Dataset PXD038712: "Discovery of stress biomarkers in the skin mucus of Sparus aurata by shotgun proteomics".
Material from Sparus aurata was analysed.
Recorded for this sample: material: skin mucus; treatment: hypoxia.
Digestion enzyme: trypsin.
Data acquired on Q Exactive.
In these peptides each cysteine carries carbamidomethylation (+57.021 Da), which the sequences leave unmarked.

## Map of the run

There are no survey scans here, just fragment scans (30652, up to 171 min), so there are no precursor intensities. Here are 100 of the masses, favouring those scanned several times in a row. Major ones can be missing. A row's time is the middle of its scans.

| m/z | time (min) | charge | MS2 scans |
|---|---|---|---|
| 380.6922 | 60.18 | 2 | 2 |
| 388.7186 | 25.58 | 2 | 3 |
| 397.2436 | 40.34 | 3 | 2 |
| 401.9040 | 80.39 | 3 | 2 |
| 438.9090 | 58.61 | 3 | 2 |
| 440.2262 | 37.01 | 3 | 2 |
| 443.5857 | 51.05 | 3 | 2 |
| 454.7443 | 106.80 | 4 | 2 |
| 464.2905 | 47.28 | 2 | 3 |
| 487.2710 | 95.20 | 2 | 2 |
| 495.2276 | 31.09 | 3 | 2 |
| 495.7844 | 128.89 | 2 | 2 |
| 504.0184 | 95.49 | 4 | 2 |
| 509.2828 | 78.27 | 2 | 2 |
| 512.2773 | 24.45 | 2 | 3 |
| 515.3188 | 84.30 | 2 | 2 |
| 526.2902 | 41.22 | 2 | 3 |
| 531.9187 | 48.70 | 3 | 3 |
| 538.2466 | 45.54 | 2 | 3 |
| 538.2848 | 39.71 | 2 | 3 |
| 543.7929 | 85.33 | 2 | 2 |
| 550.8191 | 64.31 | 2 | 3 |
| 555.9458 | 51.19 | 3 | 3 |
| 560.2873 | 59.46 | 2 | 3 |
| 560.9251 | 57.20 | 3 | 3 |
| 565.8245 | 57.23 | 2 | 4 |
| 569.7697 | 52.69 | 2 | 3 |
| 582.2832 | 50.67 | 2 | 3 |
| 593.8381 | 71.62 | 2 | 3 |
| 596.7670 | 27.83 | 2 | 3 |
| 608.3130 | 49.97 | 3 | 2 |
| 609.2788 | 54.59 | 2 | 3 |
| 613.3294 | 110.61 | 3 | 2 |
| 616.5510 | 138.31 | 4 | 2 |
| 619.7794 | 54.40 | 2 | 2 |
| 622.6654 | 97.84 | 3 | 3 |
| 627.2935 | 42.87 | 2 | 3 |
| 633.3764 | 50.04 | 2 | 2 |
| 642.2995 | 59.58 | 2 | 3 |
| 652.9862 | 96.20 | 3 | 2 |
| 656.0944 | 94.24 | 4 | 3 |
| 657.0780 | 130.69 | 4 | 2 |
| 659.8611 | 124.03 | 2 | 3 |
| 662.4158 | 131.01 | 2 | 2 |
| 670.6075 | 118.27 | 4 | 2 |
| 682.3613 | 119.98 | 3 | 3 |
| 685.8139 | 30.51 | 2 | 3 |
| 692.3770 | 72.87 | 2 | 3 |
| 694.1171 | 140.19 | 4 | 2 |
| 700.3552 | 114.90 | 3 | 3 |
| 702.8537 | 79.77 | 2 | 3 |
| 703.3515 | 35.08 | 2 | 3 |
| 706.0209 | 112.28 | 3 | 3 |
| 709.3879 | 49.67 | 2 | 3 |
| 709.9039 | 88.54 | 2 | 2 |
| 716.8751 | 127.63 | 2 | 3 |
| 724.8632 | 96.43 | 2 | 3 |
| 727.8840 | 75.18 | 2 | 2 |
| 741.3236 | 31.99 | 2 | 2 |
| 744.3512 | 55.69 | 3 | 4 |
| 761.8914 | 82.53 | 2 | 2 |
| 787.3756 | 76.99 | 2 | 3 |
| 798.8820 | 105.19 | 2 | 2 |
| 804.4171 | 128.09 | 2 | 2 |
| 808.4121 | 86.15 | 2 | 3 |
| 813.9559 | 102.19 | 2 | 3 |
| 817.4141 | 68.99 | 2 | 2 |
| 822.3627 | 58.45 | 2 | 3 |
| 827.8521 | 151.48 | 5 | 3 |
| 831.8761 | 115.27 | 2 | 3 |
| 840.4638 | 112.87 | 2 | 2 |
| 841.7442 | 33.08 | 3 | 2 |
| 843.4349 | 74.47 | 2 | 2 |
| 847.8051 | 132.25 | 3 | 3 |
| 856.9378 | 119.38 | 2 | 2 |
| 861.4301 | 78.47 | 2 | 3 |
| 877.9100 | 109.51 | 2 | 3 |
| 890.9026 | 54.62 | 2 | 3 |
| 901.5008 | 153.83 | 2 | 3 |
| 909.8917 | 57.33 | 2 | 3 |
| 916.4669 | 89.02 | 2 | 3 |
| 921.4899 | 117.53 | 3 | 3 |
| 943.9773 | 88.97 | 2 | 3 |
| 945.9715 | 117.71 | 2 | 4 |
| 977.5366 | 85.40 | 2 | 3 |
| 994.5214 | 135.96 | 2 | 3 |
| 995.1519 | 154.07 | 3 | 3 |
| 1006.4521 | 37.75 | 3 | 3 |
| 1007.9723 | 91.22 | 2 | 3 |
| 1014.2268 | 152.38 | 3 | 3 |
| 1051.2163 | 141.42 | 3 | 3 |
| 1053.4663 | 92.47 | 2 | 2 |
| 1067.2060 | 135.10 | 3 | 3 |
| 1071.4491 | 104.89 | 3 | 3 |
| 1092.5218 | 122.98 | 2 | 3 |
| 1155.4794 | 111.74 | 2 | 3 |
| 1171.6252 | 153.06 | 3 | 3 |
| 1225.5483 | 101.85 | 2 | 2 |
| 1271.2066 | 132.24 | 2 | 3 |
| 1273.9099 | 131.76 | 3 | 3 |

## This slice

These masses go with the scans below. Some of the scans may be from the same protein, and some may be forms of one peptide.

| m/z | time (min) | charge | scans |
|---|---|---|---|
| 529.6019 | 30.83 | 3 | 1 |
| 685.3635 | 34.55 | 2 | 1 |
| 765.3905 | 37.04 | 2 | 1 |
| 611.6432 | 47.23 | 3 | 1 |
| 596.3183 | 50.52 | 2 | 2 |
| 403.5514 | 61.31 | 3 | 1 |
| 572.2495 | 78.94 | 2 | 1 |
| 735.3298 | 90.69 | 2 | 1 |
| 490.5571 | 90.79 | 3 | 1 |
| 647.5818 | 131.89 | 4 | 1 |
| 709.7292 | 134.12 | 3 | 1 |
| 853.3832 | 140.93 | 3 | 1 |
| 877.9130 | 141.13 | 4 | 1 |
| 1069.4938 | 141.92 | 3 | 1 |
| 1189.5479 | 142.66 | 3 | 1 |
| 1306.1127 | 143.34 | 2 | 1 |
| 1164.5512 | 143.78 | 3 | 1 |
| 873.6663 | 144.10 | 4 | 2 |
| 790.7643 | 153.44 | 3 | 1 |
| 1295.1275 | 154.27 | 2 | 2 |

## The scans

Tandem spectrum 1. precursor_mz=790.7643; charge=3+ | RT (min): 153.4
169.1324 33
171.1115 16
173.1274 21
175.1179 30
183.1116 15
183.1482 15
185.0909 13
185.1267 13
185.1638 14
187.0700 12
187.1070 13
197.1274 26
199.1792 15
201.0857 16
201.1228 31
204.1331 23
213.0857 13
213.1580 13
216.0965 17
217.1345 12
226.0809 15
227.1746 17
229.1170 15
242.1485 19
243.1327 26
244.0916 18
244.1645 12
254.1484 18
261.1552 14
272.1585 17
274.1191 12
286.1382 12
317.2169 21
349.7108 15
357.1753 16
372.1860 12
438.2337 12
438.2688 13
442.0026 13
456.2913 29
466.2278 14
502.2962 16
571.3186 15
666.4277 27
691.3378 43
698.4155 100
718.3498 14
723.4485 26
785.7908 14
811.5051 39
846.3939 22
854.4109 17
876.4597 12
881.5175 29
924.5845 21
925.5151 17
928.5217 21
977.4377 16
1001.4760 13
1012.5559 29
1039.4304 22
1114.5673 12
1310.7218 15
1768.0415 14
Match: QTGPVYAEMIENLLLPVLQNK (90%)
Peak assignments:
b2-NH3	213.09
int GPV	254.15
y2	261.16
y6++	349.71
int IEN	357.18
y3-NH3	372.19
int PVLQ	438.27
b5-NH3	466.23
y4	502.30
y6	698.42
y7	811.51
b8	846.39
y8	924.58
b9	977.44

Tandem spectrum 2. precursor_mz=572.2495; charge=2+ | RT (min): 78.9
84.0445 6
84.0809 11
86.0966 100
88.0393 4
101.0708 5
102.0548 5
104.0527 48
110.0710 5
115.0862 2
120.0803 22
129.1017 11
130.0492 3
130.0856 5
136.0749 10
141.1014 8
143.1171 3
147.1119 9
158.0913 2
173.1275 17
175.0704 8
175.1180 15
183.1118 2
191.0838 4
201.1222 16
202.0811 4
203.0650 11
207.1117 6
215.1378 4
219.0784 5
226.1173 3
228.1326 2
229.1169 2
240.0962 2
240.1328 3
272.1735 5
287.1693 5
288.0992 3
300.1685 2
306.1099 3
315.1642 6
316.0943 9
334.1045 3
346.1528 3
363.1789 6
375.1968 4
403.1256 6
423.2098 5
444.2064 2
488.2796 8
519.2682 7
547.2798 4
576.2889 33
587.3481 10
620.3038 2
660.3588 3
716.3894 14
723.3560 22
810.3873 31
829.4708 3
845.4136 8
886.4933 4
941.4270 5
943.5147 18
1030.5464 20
Match: DSMSFGGVGMR (99%)
Peak assignments:
a1	88.04
imm(M)	104.05
imm(F)	120.08
y1-NH3	158.09
a2	175.07
y1	175.12
b2	203.07
a3	306.11
b3-H2O	316.09
b3	334.10
y3-NH3	346.15
y3	363.18
b4-H2O	403.13
y5	519.27
y6	576.29
y7	723.36
y8	810.39
y9	941.43
Apparently also in the isolation window: ISGGLEVLAER, 2+, precursor 572.32. Ions: b2 201.12, b4 315.16, y3 375.20, y4 488.28, y5 587.35, y6 716.39, y7 829.47, y8 886.49, y9 943.51, y10 1030.55

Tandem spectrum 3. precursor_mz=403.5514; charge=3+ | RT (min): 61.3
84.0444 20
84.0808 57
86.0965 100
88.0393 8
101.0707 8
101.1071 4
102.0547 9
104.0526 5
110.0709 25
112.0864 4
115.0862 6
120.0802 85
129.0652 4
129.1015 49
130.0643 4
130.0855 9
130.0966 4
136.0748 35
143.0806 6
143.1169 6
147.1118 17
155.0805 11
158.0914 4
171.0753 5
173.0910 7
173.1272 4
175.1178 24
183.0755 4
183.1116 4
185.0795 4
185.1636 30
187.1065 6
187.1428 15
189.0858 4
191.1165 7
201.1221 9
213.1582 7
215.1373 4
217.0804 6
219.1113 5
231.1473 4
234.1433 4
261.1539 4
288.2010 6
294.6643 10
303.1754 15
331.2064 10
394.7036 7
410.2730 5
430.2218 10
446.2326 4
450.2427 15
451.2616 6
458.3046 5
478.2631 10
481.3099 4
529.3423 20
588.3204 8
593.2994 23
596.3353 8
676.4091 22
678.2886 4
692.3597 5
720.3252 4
Match: KPLAADYFQR (99%)
Peak assignments:
imm(Q-NH3)	84.04
imm(K-NH3)	84.08
imm(L/I)	86.10
imm(D)	88.04
imm(Q)	101.07
a1	101.11
imm(R-NH3)	112.09
imm(F)	120.08
imm(Y)	136.07
y1-NH3	158.09
y1	175.12
y2	303.18
b4	410.27
y3	450.24
b5	481.31
b6	596.34

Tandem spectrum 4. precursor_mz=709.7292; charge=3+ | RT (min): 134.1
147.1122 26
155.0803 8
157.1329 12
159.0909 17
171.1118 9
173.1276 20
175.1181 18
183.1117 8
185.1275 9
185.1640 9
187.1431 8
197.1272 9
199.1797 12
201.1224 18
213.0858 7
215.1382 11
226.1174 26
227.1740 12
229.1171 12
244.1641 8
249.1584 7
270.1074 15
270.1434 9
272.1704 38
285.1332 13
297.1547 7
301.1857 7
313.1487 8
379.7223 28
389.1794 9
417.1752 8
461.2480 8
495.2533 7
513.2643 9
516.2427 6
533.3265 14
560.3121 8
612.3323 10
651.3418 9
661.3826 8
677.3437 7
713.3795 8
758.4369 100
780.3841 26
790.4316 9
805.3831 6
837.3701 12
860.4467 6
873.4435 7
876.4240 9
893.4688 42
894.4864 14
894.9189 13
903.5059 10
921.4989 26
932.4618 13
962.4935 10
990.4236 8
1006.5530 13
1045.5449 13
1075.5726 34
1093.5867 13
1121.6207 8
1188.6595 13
Match: AISLHEELISLYPQSSLVK (99%)
Peak assignments:
y1	147.11
a2	157.13
int IS-CO	173.13
int IS-H2O	183.11
b2	185.13
int LI-CO	199.18
int IS	201.12
y4-NH3++	215.14
int PQ	226.12
int LI	227.17
a3	244.16
int PQS	313.15
y7++	379.72
int YPQ	389.18
int PQSSL	513.26
y5	533.33
int PQSSLV	612.33
b6	651.34
y6	661.38
y7	758.44
b7	780.38
b8	893.47
y8	921.50
b9	1006.55
b10-H2O	1075.57
b10	1093.59
y10	1121.62
b11-H2O	1188.66

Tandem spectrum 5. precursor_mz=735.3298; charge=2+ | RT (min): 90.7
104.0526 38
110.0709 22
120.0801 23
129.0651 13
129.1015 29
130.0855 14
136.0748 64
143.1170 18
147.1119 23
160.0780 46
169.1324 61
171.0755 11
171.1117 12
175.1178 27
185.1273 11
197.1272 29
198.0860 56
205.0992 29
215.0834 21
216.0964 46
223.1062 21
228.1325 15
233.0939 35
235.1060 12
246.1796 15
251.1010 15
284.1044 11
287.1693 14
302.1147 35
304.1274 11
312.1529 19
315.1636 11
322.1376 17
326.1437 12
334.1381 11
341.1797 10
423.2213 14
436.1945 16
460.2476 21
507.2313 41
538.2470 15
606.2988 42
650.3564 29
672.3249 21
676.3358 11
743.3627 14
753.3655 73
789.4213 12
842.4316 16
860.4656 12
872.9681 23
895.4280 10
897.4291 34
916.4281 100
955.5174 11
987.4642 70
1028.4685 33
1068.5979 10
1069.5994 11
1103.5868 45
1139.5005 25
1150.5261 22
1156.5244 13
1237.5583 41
Match: MTSYAYFVATCR (99%)
Peak assignments:
imm(M)	104.05
imm(F)	120.08
imm(Y)	136.07
int VA-CO	143.12
int VA	171.11
y1	175.12
a2	205.10
b2-H2O	215.08
int SY-CO	223.11
b2	233.09
int YA	235.11
int SY	251.10
b3-H2O	302.11
int SYA-H2O	304.13
int SYA	322.14
y3	436.19
y4	507.23
y5	606.30
y6	753.37
y7	916.43
y8	987.46
y9	1150.53
y10	1237.56
Apparently also in the isolation window: GSAVQMYPVDFEK, 2+, precursor 735.85. Ions: y1 147.11, b3 216.10, b4 315.16, y3 423.22, y4 538.25, y7 897.43, y8 1028.47, y9 1156.52

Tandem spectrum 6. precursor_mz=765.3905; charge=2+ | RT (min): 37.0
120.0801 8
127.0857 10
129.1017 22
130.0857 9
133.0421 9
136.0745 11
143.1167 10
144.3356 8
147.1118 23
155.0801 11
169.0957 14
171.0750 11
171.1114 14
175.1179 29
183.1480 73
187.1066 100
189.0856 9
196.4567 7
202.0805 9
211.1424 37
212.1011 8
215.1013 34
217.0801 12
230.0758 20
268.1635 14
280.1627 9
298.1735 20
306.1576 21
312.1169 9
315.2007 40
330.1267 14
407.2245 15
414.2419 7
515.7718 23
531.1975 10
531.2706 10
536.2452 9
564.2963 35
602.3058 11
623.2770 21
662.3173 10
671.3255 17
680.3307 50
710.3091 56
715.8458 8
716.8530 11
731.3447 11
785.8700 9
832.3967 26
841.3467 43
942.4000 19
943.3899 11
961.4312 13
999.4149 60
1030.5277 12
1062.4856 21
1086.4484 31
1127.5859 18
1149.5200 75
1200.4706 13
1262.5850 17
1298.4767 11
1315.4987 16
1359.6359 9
Match: VAPLSTETEASEPAK (99%)
Peak assignments:
y1-H2O	129.10
y1-NH3	130.09
a2	143.12
y1	147.11
b2	171.11
b3	268.16
y3-NH3	298.17
y3	315.20
y5	531.27
y6	602.31
y13-H2O++	671.33
y13++	680.33
y14++	715.85
y7	731.34
y8	832.40
y9	961.43
y10	1062.49
y11	1149.52
y12	1262.59
y13	1359.64
Apparently also in the isolation window: DVDNSGTMSSTEMR, 2+, precursor 765.31. Ions: y1 175.12, b2 215.10, y2 306.16, b3 330.13, b5 531.20, y4 536.25, y5 623.28, y6 710.31, y7 841.35, y8 942.40, y9 999.41, y10 1086.45

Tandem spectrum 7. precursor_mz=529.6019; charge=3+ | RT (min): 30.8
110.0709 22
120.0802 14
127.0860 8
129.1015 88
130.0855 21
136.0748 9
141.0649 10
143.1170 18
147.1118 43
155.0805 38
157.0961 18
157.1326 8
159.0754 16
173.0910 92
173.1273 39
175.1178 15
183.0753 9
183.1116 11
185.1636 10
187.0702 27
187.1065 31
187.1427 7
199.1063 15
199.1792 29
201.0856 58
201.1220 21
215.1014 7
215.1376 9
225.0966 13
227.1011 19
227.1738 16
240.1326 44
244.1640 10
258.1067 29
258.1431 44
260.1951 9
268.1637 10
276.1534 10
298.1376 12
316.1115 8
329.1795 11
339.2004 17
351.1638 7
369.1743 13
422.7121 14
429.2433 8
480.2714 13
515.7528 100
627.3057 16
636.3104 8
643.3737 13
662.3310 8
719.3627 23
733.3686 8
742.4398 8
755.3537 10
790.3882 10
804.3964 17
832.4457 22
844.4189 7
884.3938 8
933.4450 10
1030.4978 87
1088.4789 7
Match: AEGVTVPEAAKEEEK (99%)
Peak assignments:
y1-H2O	129.10
y1-NH3	130.09
y1	147.11
a2	173.09
b2-H2O	183.08
b2	201.09
b3	258.11
y2-H2O	258.14
y2	276.15
int PEA	298.14
int AKE	329.18
int PEAA	369.17
y9++	515.75
y5	662.33
y6	733.37
y7	804.40
y8	933.45
y9	1030.50

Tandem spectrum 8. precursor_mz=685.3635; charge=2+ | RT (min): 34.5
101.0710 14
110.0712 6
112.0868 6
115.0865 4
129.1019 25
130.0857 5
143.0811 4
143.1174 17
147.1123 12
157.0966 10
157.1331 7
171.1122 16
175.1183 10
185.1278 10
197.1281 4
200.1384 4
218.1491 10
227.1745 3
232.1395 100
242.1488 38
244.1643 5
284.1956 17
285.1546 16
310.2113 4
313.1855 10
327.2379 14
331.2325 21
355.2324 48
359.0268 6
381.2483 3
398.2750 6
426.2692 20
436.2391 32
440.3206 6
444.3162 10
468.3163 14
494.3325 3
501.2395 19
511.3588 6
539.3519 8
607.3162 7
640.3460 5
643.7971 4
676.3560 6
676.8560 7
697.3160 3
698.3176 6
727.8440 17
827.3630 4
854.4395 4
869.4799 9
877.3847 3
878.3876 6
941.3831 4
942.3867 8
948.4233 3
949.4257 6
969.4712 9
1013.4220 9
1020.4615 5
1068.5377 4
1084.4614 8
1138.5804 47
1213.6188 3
Match: GVQVDTLRPGDGR (99%)
Peak assignments:
imm(Q)	101.07
imm(R-NH3)	112.09
a2	129.10
b2	157.10
y1	175.12
y2	232.14
b3	285.15
y8++	436.24
y5	501.24
y11++	607.32
precursor-H2O++	676.36
precursor-H2O++ iso1	676.86
y8-NH3	854.44
b8	869.48
y9-NH3	969.47
y10-NH3	1068.54
b11	1138.58
y11	1213.62
Apparently also in the isolation window: GILAADESTGSM[Oxidation]AK, 2+, precursor 683.83. Ions: y1 147.11, b2 171.11, y2 218.15, b3 284.20, b4 355.23, b5 426.27, y7 697.32, y9 941.38

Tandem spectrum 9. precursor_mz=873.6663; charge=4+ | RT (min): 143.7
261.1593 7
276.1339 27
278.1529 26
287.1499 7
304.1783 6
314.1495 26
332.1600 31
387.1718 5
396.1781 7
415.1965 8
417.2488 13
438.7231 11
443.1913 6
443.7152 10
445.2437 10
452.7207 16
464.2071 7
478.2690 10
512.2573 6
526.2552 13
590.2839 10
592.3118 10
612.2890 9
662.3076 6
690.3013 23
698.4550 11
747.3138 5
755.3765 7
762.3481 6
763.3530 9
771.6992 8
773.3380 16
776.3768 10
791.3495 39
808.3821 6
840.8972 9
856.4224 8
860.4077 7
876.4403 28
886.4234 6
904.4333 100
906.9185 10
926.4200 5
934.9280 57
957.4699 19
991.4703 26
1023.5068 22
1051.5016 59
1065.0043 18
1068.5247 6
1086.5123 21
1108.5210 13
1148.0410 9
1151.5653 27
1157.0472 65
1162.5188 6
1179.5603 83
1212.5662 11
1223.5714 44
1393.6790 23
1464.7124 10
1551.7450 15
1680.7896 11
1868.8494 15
Match: FRCPETLFQPSFIGMESAGIHETTYNSIMK (99%)
Peak assignments:
int LF	261.16
int FQ	276.13
y2	278.15
b2-NH3	287.15
b2	304.18
int PSF-H2O	314.15
int PSF	332.16
b6-H2O++	387.17
b6++	396.18
b7-H2O++	443.72
int PSFI	445.24
b7++	452.72
b3	464.21
y4	478.27
b8++	526.26
b9++	590.28
y5	592.31
y10++	612.29
a5	662.31
b5	690.30
y6	755.38
a6	763.35
y21+++	771.70
b6-H2O	773.34
y14++	776.38
b6	791.35
y7	856.42
a7	876.44
b7-H2O	886.42
b7	904.43
y17-NH3++	926.42
y17++	934.93
y8	957.47
y18++	991.47
a8	1023.51
b8	1051.50
y19++	1065.00
y9	1086.51
y20++	1108.52
y21-H2O++	1148.04
a9	1151.57
y21++	1157.05
b9	1179.56
y22-NH3++	1212.57
y10	1223.57
y12	1393.68
y13	1464.71
y14	1551.75
y17	1868.85

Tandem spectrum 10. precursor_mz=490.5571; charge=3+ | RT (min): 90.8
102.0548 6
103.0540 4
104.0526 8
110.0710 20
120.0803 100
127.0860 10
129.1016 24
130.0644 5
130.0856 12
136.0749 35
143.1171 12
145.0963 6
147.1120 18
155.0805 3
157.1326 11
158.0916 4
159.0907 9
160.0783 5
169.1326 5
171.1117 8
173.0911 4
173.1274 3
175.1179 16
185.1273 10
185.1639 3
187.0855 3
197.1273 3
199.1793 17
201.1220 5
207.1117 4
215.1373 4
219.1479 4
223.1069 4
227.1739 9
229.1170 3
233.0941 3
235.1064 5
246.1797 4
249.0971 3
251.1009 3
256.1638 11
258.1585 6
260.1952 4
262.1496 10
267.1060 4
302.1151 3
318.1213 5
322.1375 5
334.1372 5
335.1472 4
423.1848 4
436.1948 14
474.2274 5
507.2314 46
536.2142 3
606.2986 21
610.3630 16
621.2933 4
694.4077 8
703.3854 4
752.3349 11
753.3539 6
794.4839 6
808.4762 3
The same neutral mass as scan 5, in a different charge state and at about the same time. Recurring here: scan 5's b2, y1, y3, y4 and y5.
Match: MTSYAYFVATCR (99%)
Peak assignments:
imm(M)	104.05
imm(F)	120.08
imm(Y)	136.07
int VA-CO	143.12
int AT-CO	145.10
int AT-H2O	155.08
y1-NH3	158.09
int VA	171.11
int AT	173.09
y1	175.12
int YA-CO	207.11
int SY-CO	223.11
b2	233.09
int YA	235.11
int SY	251.10
b3-H2O	302.12
y2-NH3	318.12
int SYA	322.14
y2	335.15
int TSYA	423.18
y3	436.19
y4	507.23
b5-H2O	536.21
y5	606.30

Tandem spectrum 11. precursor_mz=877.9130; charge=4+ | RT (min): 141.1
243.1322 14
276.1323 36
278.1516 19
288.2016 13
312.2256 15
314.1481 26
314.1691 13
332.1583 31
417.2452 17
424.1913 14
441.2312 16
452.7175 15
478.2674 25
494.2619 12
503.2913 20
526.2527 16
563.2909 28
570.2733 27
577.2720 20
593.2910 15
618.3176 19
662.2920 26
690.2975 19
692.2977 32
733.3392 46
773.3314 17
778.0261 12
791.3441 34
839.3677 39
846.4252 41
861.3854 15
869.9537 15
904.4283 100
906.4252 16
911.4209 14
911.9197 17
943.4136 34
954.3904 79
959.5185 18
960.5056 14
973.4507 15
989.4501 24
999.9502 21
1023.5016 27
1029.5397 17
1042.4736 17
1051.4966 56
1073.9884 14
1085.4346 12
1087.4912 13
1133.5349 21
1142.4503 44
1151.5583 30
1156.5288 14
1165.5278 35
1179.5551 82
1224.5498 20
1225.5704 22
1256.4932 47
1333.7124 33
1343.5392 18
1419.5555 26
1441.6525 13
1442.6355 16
Compared with scan 9, the neutral mass is about 16.99 Da heavier. Recurring here: that scan's b6, b7, b7++, b8, b8++, b9, y2 and y4. Shifted by that mass, divided by the ion's charge: that scan's y17++ to 943.41, y18++ to 999.95, y21++ to 1165.53.
Match: FRCPETLFQPSFIGM[Oxidation]ESAGIHETTYN[Deamidated]SIMK (90%)
Peak assignments:
y2	278.15
int PSF-H2O	314.15
int PSF	332.16
int PETL	441.23
b7++	452.72
y4	478.27
b8++	526.25
y5	593.29
b5	690.30
b6-H2O	773.33
b6	791.34
b7	904.43
y17++	943.41
y18++	999.95
a8	1023.50
b8	1051.50
y9	1087.49
y21-CH4SO++	1133.53
a9	1151.56
y21-H2O++	1156.53
y21++	1165.53
b9	1179.56
y10	1224.55

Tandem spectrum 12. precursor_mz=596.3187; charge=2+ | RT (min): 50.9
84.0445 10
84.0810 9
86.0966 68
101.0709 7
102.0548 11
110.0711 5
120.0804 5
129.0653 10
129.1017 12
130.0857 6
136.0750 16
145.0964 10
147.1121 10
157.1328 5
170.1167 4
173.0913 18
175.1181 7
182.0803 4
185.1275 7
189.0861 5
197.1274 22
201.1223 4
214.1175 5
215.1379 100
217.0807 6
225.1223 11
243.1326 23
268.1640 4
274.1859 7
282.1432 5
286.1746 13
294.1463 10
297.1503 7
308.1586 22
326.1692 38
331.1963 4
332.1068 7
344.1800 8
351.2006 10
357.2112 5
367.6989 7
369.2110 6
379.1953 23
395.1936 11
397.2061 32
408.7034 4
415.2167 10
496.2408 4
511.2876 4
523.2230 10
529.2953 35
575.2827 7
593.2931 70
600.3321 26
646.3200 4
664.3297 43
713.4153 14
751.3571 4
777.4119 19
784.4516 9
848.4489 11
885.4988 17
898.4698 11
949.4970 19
Match: EITALAPTTM[Oxidation]K (99%)
Peak assignments:
imm(E-H2O)	84.04
imm(K-NH3)	84.08
imm(L/I)	86.10
a1	102.05
y1-H2O	129.10
y1-NH3	130.09
int TA-CO	145.10
y1	147.11
int AL-CO	157.13
int TA	173.09
int AL	185.13
a2	215.14
b2-H2O	225.12
b2	243.13
int ITA-H2O	268.16
int ITA	286.17
y2	294.15
y5++	297.15
b3-H2O	326.17
y3-CH4SO	331.20
b3	344.18
int TALA	357.21
y3	395.19
b4-H2O	397.21
b4	415.22
y4	496.24
y5-CH4SO	529.30
y5-H2O	575.28
y5	593.29
y6-CH4SO	600.33
y6-H2O	646.32
y6	664.33
y7-CH4SO	713.42
y7	777.41
y8-CH4SO	784.45
y8	848.45
y9-CH4SO	885.50
y9	949.50

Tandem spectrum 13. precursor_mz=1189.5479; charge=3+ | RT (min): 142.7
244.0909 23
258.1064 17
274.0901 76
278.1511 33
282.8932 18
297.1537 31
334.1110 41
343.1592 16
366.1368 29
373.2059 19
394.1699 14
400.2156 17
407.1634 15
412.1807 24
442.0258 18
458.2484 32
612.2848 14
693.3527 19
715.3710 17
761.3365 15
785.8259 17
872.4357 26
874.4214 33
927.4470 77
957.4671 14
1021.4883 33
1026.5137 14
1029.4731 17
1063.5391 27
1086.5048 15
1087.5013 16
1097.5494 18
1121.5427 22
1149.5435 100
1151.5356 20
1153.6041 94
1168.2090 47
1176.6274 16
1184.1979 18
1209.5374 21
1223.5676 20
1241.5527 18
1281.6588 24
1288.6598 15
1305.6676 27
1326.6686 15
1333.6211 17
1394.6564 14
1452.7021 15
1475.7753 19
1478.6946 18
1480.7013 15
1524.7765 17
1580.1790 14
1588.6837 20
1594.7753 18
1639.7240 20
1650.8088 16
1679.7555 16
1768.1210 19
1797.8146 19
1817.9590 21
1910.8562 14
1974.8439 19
Match: FRCPEALFQPSFLGM[Oxidation]ESCGIHETTYNSIMK (90%)
Peak assignments:
y2	278.15
y10++	612.28
b6	761.34
b7	874.42
y8	957.47
b8	1021.49
y9	1086.50
y9 iso1	1087.50
b9	1149.54
precursor-CH4SO+++	1168.21
y21++	1209.54
y10	1223.57
b11	1333.62
y24-H2O++	1394.66
a12	1452.70
b12	1480.70
b27-NH3++	1580.18
b27++	1588.68
b14	1650.81
b15	1797.81

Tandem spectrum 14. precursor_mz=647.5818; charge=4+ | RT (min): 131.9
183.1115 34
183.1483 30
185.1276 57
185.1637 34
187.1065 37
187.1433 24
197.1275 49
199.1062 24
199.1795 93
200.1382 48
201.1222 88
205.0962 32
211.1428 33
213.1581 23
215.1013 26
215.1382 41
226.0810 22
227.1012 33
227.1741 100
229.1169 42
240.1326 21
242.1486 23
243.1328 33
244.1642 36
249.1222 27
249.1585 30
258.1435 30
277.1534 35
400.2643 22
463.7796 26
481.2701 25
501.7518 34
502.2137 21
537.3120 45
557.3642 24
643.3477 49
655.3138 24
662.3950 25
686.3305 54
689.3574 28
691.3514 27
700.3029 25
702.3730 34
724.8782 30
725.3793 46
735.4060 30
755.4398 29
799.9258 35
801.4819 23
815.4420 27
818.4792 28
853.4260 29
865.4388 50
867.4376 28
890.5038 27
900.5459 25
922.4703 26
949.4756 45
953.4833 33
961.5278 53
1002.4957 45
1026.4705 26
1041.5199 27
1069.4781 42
Match: IAKEEDPENLYLAVHYLEQNAK (90%)
Peak assignments:
b2	185.13
y2-H2O	200.14
y2-NH3	201.12
b5-H2O++	277.15
y8++	501.75
int KEED	502.21
y11++	643.35
b6	686.33
y6	702.37
y12++	724.88
y12++ iso1	725.38
b15-NH3++	853.43
y7	865.44
y8	1002.50
b9	1026.47

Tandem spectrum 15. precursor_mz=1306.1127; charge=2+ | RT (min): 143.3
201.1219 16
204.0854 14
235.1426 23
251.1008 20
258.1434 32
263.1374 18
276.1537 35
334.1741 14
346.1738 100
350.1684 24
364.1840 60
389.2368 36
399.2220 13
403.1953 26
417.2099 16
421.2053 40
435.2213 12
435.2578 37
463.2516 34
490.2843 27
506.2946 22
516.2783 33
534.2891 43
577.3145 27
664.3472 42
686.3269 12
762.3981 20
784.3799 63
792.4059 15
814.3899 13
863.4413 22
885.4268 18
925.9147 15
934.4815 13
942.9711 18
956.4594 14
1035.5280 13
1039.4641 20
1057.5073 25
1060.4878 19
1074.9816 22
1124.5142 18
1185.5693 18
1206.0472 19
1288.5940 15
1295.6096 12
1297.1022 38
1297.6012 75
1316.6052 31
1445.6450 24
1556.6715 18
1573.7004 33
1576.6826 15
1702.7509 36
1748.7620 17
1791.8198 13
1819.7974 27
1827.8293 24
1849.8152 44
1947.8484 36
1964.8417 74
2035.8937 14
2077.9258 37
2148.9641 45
Match: no reliable match

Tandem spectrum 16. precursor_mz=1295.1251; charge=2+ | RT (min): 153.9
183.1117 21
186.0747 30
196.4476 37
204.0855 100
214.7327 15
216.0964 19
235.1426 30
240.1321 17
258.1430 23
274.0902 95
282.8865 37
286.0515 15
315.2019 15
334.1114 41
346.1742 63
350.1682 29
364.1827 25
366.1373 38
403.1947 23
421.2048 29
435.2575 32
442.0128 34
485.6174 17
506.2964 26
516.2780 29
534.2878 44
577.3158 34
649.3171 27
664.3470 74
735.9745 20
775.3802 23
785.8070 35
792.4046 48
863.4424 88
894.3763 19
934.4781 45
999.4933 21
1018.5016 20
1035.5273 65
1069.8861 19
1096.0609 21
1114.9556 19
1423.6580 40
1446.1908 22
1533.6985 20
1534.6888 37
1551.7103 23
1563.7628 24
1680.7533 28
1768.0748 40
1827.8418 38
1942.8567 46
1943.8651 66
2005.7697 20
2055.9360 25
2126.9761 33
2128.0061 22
Match: LSYVALDFEQEMQTAAQSSTLEK (99%)
Peak assignments:
b2-H2O	183.11
int QS	216.10
y2-H2O	258.14
b3-H2O	346.17
int SYV	350.17
b3	364.18
int SYVA	421.20
a5	506.30
b5-H2O	516.28
b5	534.29
y5	577.32
y6	664.35
y7-NH3	775.38
y7	792.40
y8	863.44
y9	934.48
y10-NH3	1018.50
y10	1035.53
y13	1423.66
y14-H2O	1533.70
y14-NH3	1534.69
y14	1551.71
y15	1680.75
y16	1827.84
y17	1942.86
y17 iso1	1943.87
y18	2055.94
y19	2126.98

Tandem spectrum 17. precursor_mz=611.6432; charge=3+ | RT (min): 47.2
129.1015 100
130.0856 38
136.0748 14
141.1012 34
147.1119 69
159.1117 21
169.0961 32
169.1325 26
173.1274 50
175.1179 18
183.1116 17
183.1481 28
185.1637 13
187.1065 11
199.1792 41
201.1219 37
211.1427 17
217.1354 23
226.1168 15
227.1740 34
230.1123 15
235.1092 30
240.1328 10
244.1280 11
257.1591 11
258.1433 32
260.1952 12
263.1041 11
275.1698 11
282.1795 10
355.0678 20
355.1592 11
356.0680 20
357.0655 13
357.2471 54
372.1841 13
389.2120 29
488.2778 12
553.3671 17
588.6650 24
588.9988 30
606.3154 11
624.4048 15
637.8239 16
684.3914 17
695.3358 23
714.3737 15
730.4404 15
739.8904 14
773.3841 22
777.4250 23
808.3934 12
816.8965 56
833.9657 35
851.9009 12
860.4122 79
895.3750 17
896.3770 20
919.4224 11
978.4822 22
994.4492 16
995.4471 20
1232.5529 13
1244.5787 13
Match: ISSGVDEFRQPEVNQK (99%)
Peak assignments:
y1-H2O	129.10
y1-NH3	130.09
y1	147.11
a2	173.13
b2-H2O	183.11
b2	201.12
int SGV-H2O	226.12
int SGV	244.13
y2-H2O	257.16
y2-NH3	258.14
y2	275.17
int QPE	355.16
y3-NH3	372.18
y3	389.21
y4	488.28
y10++	637.82
y11++	695.34
y6	714.37
y13++	773.38
y14++	816.90
y15-NH3++	851.90
y15++	860.41
Apparently also in the isolation window: APLADKKEETQAPVPLK, 3+, precursor 612.35. Ions: b2 169.10, y2 260.20, b3 282.18, y3 357.25, y5 553.37, y6 624.40

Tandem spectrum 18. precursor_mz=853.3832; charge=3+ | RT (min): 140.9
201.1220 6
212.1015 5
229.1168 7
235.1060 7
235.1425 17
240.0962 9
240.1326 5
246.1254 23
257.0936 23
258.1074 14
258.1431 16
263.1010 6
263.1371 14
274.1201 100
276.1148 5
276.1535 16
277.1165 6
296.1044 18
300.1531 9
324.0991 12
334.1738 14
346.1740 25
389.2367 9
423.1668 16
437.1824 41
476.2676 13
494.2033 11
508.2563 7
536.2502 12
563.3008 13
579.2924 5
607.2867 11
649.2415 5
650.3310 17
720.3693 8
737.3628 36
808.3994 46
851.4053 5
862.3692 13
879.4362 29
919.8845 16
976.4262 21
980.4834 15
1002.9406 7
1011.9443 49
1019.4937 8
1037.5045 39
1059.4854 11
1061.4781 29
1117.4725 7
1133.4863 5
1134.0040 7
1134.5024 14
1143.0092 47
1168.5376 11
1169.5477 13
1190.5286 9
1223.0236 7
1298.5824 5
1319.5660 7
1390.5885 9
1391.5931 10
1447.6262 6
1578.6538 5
Match: LCYVALDFEQEMGTAASSSSLEK + a sodium ion in place of a proton (+21.982 Da) (site open) (90%)
Peak assignments:
int SL	201.12
int LD	229.12
int DF-CO	235.11
int YV-CO	235.14
int QE-H2O	240.10
a2	246.13
int QE	258.11
y2-H2O	258.14
int DF	263.10
int YV	263.14
b2	274.12
y2	276.15
int CY-CO	296.10
int ALD	300.15
int CY	324.10
int YVA	334.17
y3	389.24
int CYV	423.17
b3	437.18
y4	476.27
int CYVA	494.20
a4	508.26
b4	536.25
y5	563.30
a5	579.29
b5	607.29
y6	650.33
b6	720.37
y7	737.36
y8	808.40
y16++	862.37
y9	879.44
y17++	919.88
y18++	976.43
y10	980.48
y19-H2O++	1002.94
y19++	1011.94
y11-H2O	1019.49
y11	1037.50
y20++	1061.48
b9	1133.49
y21-H2O++	1134.00
y21-NH3++	1134.50
y21++	1143.01
y12	1168.54
y12 iso1	1169.55
y22++	1223.02
b11	1390.59
b11 iso1	1391.59
b13	1578.65

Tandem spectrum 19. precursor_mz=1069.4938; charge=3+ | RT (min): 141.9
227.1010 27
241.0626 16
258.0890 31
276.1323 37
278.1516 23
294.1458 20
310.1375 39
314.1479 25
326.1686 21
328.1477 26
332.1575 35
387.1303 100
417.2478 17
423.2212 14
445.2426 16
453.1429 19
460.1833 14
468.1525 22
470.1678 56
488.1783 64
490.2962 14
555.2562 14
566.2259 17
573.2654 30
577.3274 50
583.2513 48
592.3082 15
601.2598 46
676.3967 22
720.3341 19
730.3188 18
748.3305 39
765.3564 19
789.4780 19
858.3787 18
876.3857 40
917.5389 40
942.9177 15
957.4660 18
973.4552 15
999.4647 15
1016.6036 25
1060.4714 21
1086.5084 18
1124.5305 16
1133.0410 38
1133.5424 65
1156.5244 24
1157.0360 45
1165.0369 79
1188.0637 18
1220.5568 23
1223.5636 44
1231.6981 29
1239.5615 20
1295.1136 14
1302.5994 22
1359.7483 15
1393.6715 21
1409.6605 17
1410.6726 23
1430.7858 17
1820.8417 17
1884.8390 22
Match: CPETVFQP[Oxidation]SFIGM[Oxidation]ESAGIHETTYNSIMK (90%)
Peak assignments:
b2	258.09
y2	278.15
int PET-H2O	310.14
int PET	328.15
b3	387.13
a4	460.18
b4-H2O	470.17
b4	488.18
y5	592.31
y17++	942.92
y8	957.47
y18++	999.46
y9	1086.51
y10	1223.56
y12	1393.67
y17-CH4SO	1820.84
y17	1884.84

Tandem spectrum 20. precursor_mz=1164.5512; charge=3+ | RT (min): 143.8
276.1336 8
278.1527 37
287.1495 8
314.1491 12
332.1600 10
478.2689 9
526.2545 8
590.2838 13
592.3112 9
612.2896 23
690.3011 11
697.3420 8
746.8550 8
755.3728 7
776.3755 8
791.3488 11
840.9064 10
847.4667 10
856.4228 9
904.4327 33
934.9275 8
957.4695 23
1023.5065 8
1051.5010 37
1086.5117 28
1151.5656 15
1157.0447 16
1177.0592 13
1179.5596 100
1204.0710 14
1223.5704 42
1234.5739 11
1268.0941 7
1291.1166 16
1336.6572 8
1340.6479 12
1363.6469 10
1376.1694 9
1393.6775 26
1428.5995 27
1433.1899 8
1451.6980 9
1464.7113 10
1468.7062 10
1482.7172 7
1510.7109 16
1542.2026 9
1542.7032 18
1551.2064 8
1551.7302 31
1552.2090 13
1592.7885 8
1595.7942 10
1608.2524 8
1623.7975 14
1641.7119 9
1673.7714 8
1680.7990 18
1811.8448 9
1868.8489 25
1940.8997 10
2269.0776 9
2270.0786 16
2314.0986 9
Same neutral mass as scan 9, at another charge and at about the same time. Shared peaks include that scan's y10, y10++, y12, y13, y14++, y17, y17++ and y21++.
Match: FRCPETLFQPSFIGMESAGIHETTYNSIMK (99%)
Peak assignments:
int FQ	276.13
y2	278.15
b2-NH3	287.15
int PSF-H2O	314.15
int PSF	332.16
y4	478.27
b8++	526.25
b9++	590.28
y5	592.31
y10++	612.29
b5	690.30
y12++	697.34
b12-H2O++	746.86
y6	755.37
y14++	776.38
b6	791.35
b14++	840.91
y7	856.42
b7	904.43
y17++	934.93
y8	957.47
a8	1023.51
b8	1051.50
y9	1086.51
a9	1151.57
y21++	1157.04
b9	1179.56
y10	1223.57
b22++	1268.09
y11	1336.66
b11	1363.65
y12	1393.68
y13	1464.71
a12	1482.72
b12	1510.71
b27-H2O++	1542.20
b27-NH3++	1542.70
b27++	1551.21
a13	1595.79
b13	1623.80
b15	1811.84
y17	1868.85
b16	1940.90
b20	2269.08
b20 iso1	2270.08

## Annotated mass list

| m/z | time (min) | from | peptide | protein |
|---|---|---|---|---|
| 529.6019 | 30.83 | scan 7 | AEGVTVPEAAKEEEK | s100u |
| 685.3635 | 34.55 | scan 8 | GVQVDTLRPGDGR | peptidylprolyl isomerase (A0A671TUY9) |
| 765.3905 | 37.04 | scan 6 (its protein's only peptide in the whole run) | VAPLSTETEASEPAK | cfdp1 (rests on one peptide) |
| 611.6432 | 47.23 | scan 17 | ISSGVDEFRQPEVNQK | RCOR1 |
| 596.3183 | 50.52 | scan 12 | EITALAPTTM[Oxidation]K | a variant or close relative of Actin, non-muscle 6.2 (A0A671UDE5) |
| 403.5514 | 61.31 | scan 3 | KPLAADYFQR | Interferon-induced protein with tetratricopeptide repeats 1-like (A0A671USZ8) |
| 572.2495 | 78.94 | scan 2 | DSMSFGGVGMR | hapln1 |
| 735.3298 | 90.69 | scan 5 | MTSYAYFVATCR | HMGB2 |
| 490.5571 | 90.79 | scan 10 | MTSYAYFVATCR | HMGB2 |
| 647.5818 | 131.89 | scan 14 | IAKEEDPENLYLAVHYLEQNAK | Interferon-induced protein with tetratricopeptide repeats 1-like (A0A671USZ8) |
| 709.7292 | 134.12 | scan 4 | AISLHEELISLYPQSSLVK | Interferon-induced protein with tetratricopeptide repeats 1-like (A0A671USZ8) |
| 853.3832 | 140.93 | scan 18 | LCYVALDFEQEMGTAASSSSLEK with a sodium ion in place of a proton (+21.982 Da); the site is not settled | a variant or close relative of Actin, non-muscle 6.2 (A0A671UDE5) |
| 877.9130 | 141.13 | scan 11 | FRCPETLFQPSFIGM[Oxidation]ESAGIHETTYN[Deamidated]SIMK | Actin, non-muscle 6.2 (A0A671UDE5) |
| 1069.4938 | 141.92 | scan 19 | CPETVFQP[Oxidation]SFIGM[Oxidation]ESAGIHETTYNSIMK | a variant or close relative of Actin, non-muscle 6.2 (A0A671UDE5) |
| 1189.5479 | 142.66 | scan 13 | FRCPEALFQPSFLGM[Oxidation]ESCGIHETTYNSIMK | a variant or close relative of Actin, non-muscle 6.2 (A0A671UDE5) |
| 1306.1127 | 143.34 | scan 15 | not assigned | - |
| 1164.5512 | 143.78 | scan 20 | FRCPETLFQPSFIGMESAGIHETTYNSIMK | Actin, non-muscle 6.2 (A0A671UDE5) |
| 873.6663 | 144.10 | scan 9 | FRCPETLFQPSFIGMESAGIHETTYNSIMK | Actin, non-muscle 6.2 (A0A671UDE5) |
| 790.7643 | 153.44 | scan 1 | QTGPVYAEMIENLLLPVLQNK | FAM135A |
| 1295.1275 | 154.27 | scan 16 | LSYVALDFEQEMQTAAQSSTLEK | Actin, non-muscle 6.2 (A0A671UDE5) |

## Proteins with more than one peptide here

- Scans 3, 4 and 14: 3 peptides of Interferon-induced protein with tetratricopeptide repeats 1-like (LOC115590993, A0A671USZ8). These scans cover residues 155-164, 204-225 and 314-332 of its 436 residues.
- Scans 9, 11, 12, 13, 16, 18, 19 and 20: 6 peptides of Actin, non-muscle 6.2 (LOC115581364, A0A671UDE5) or of its close relatives.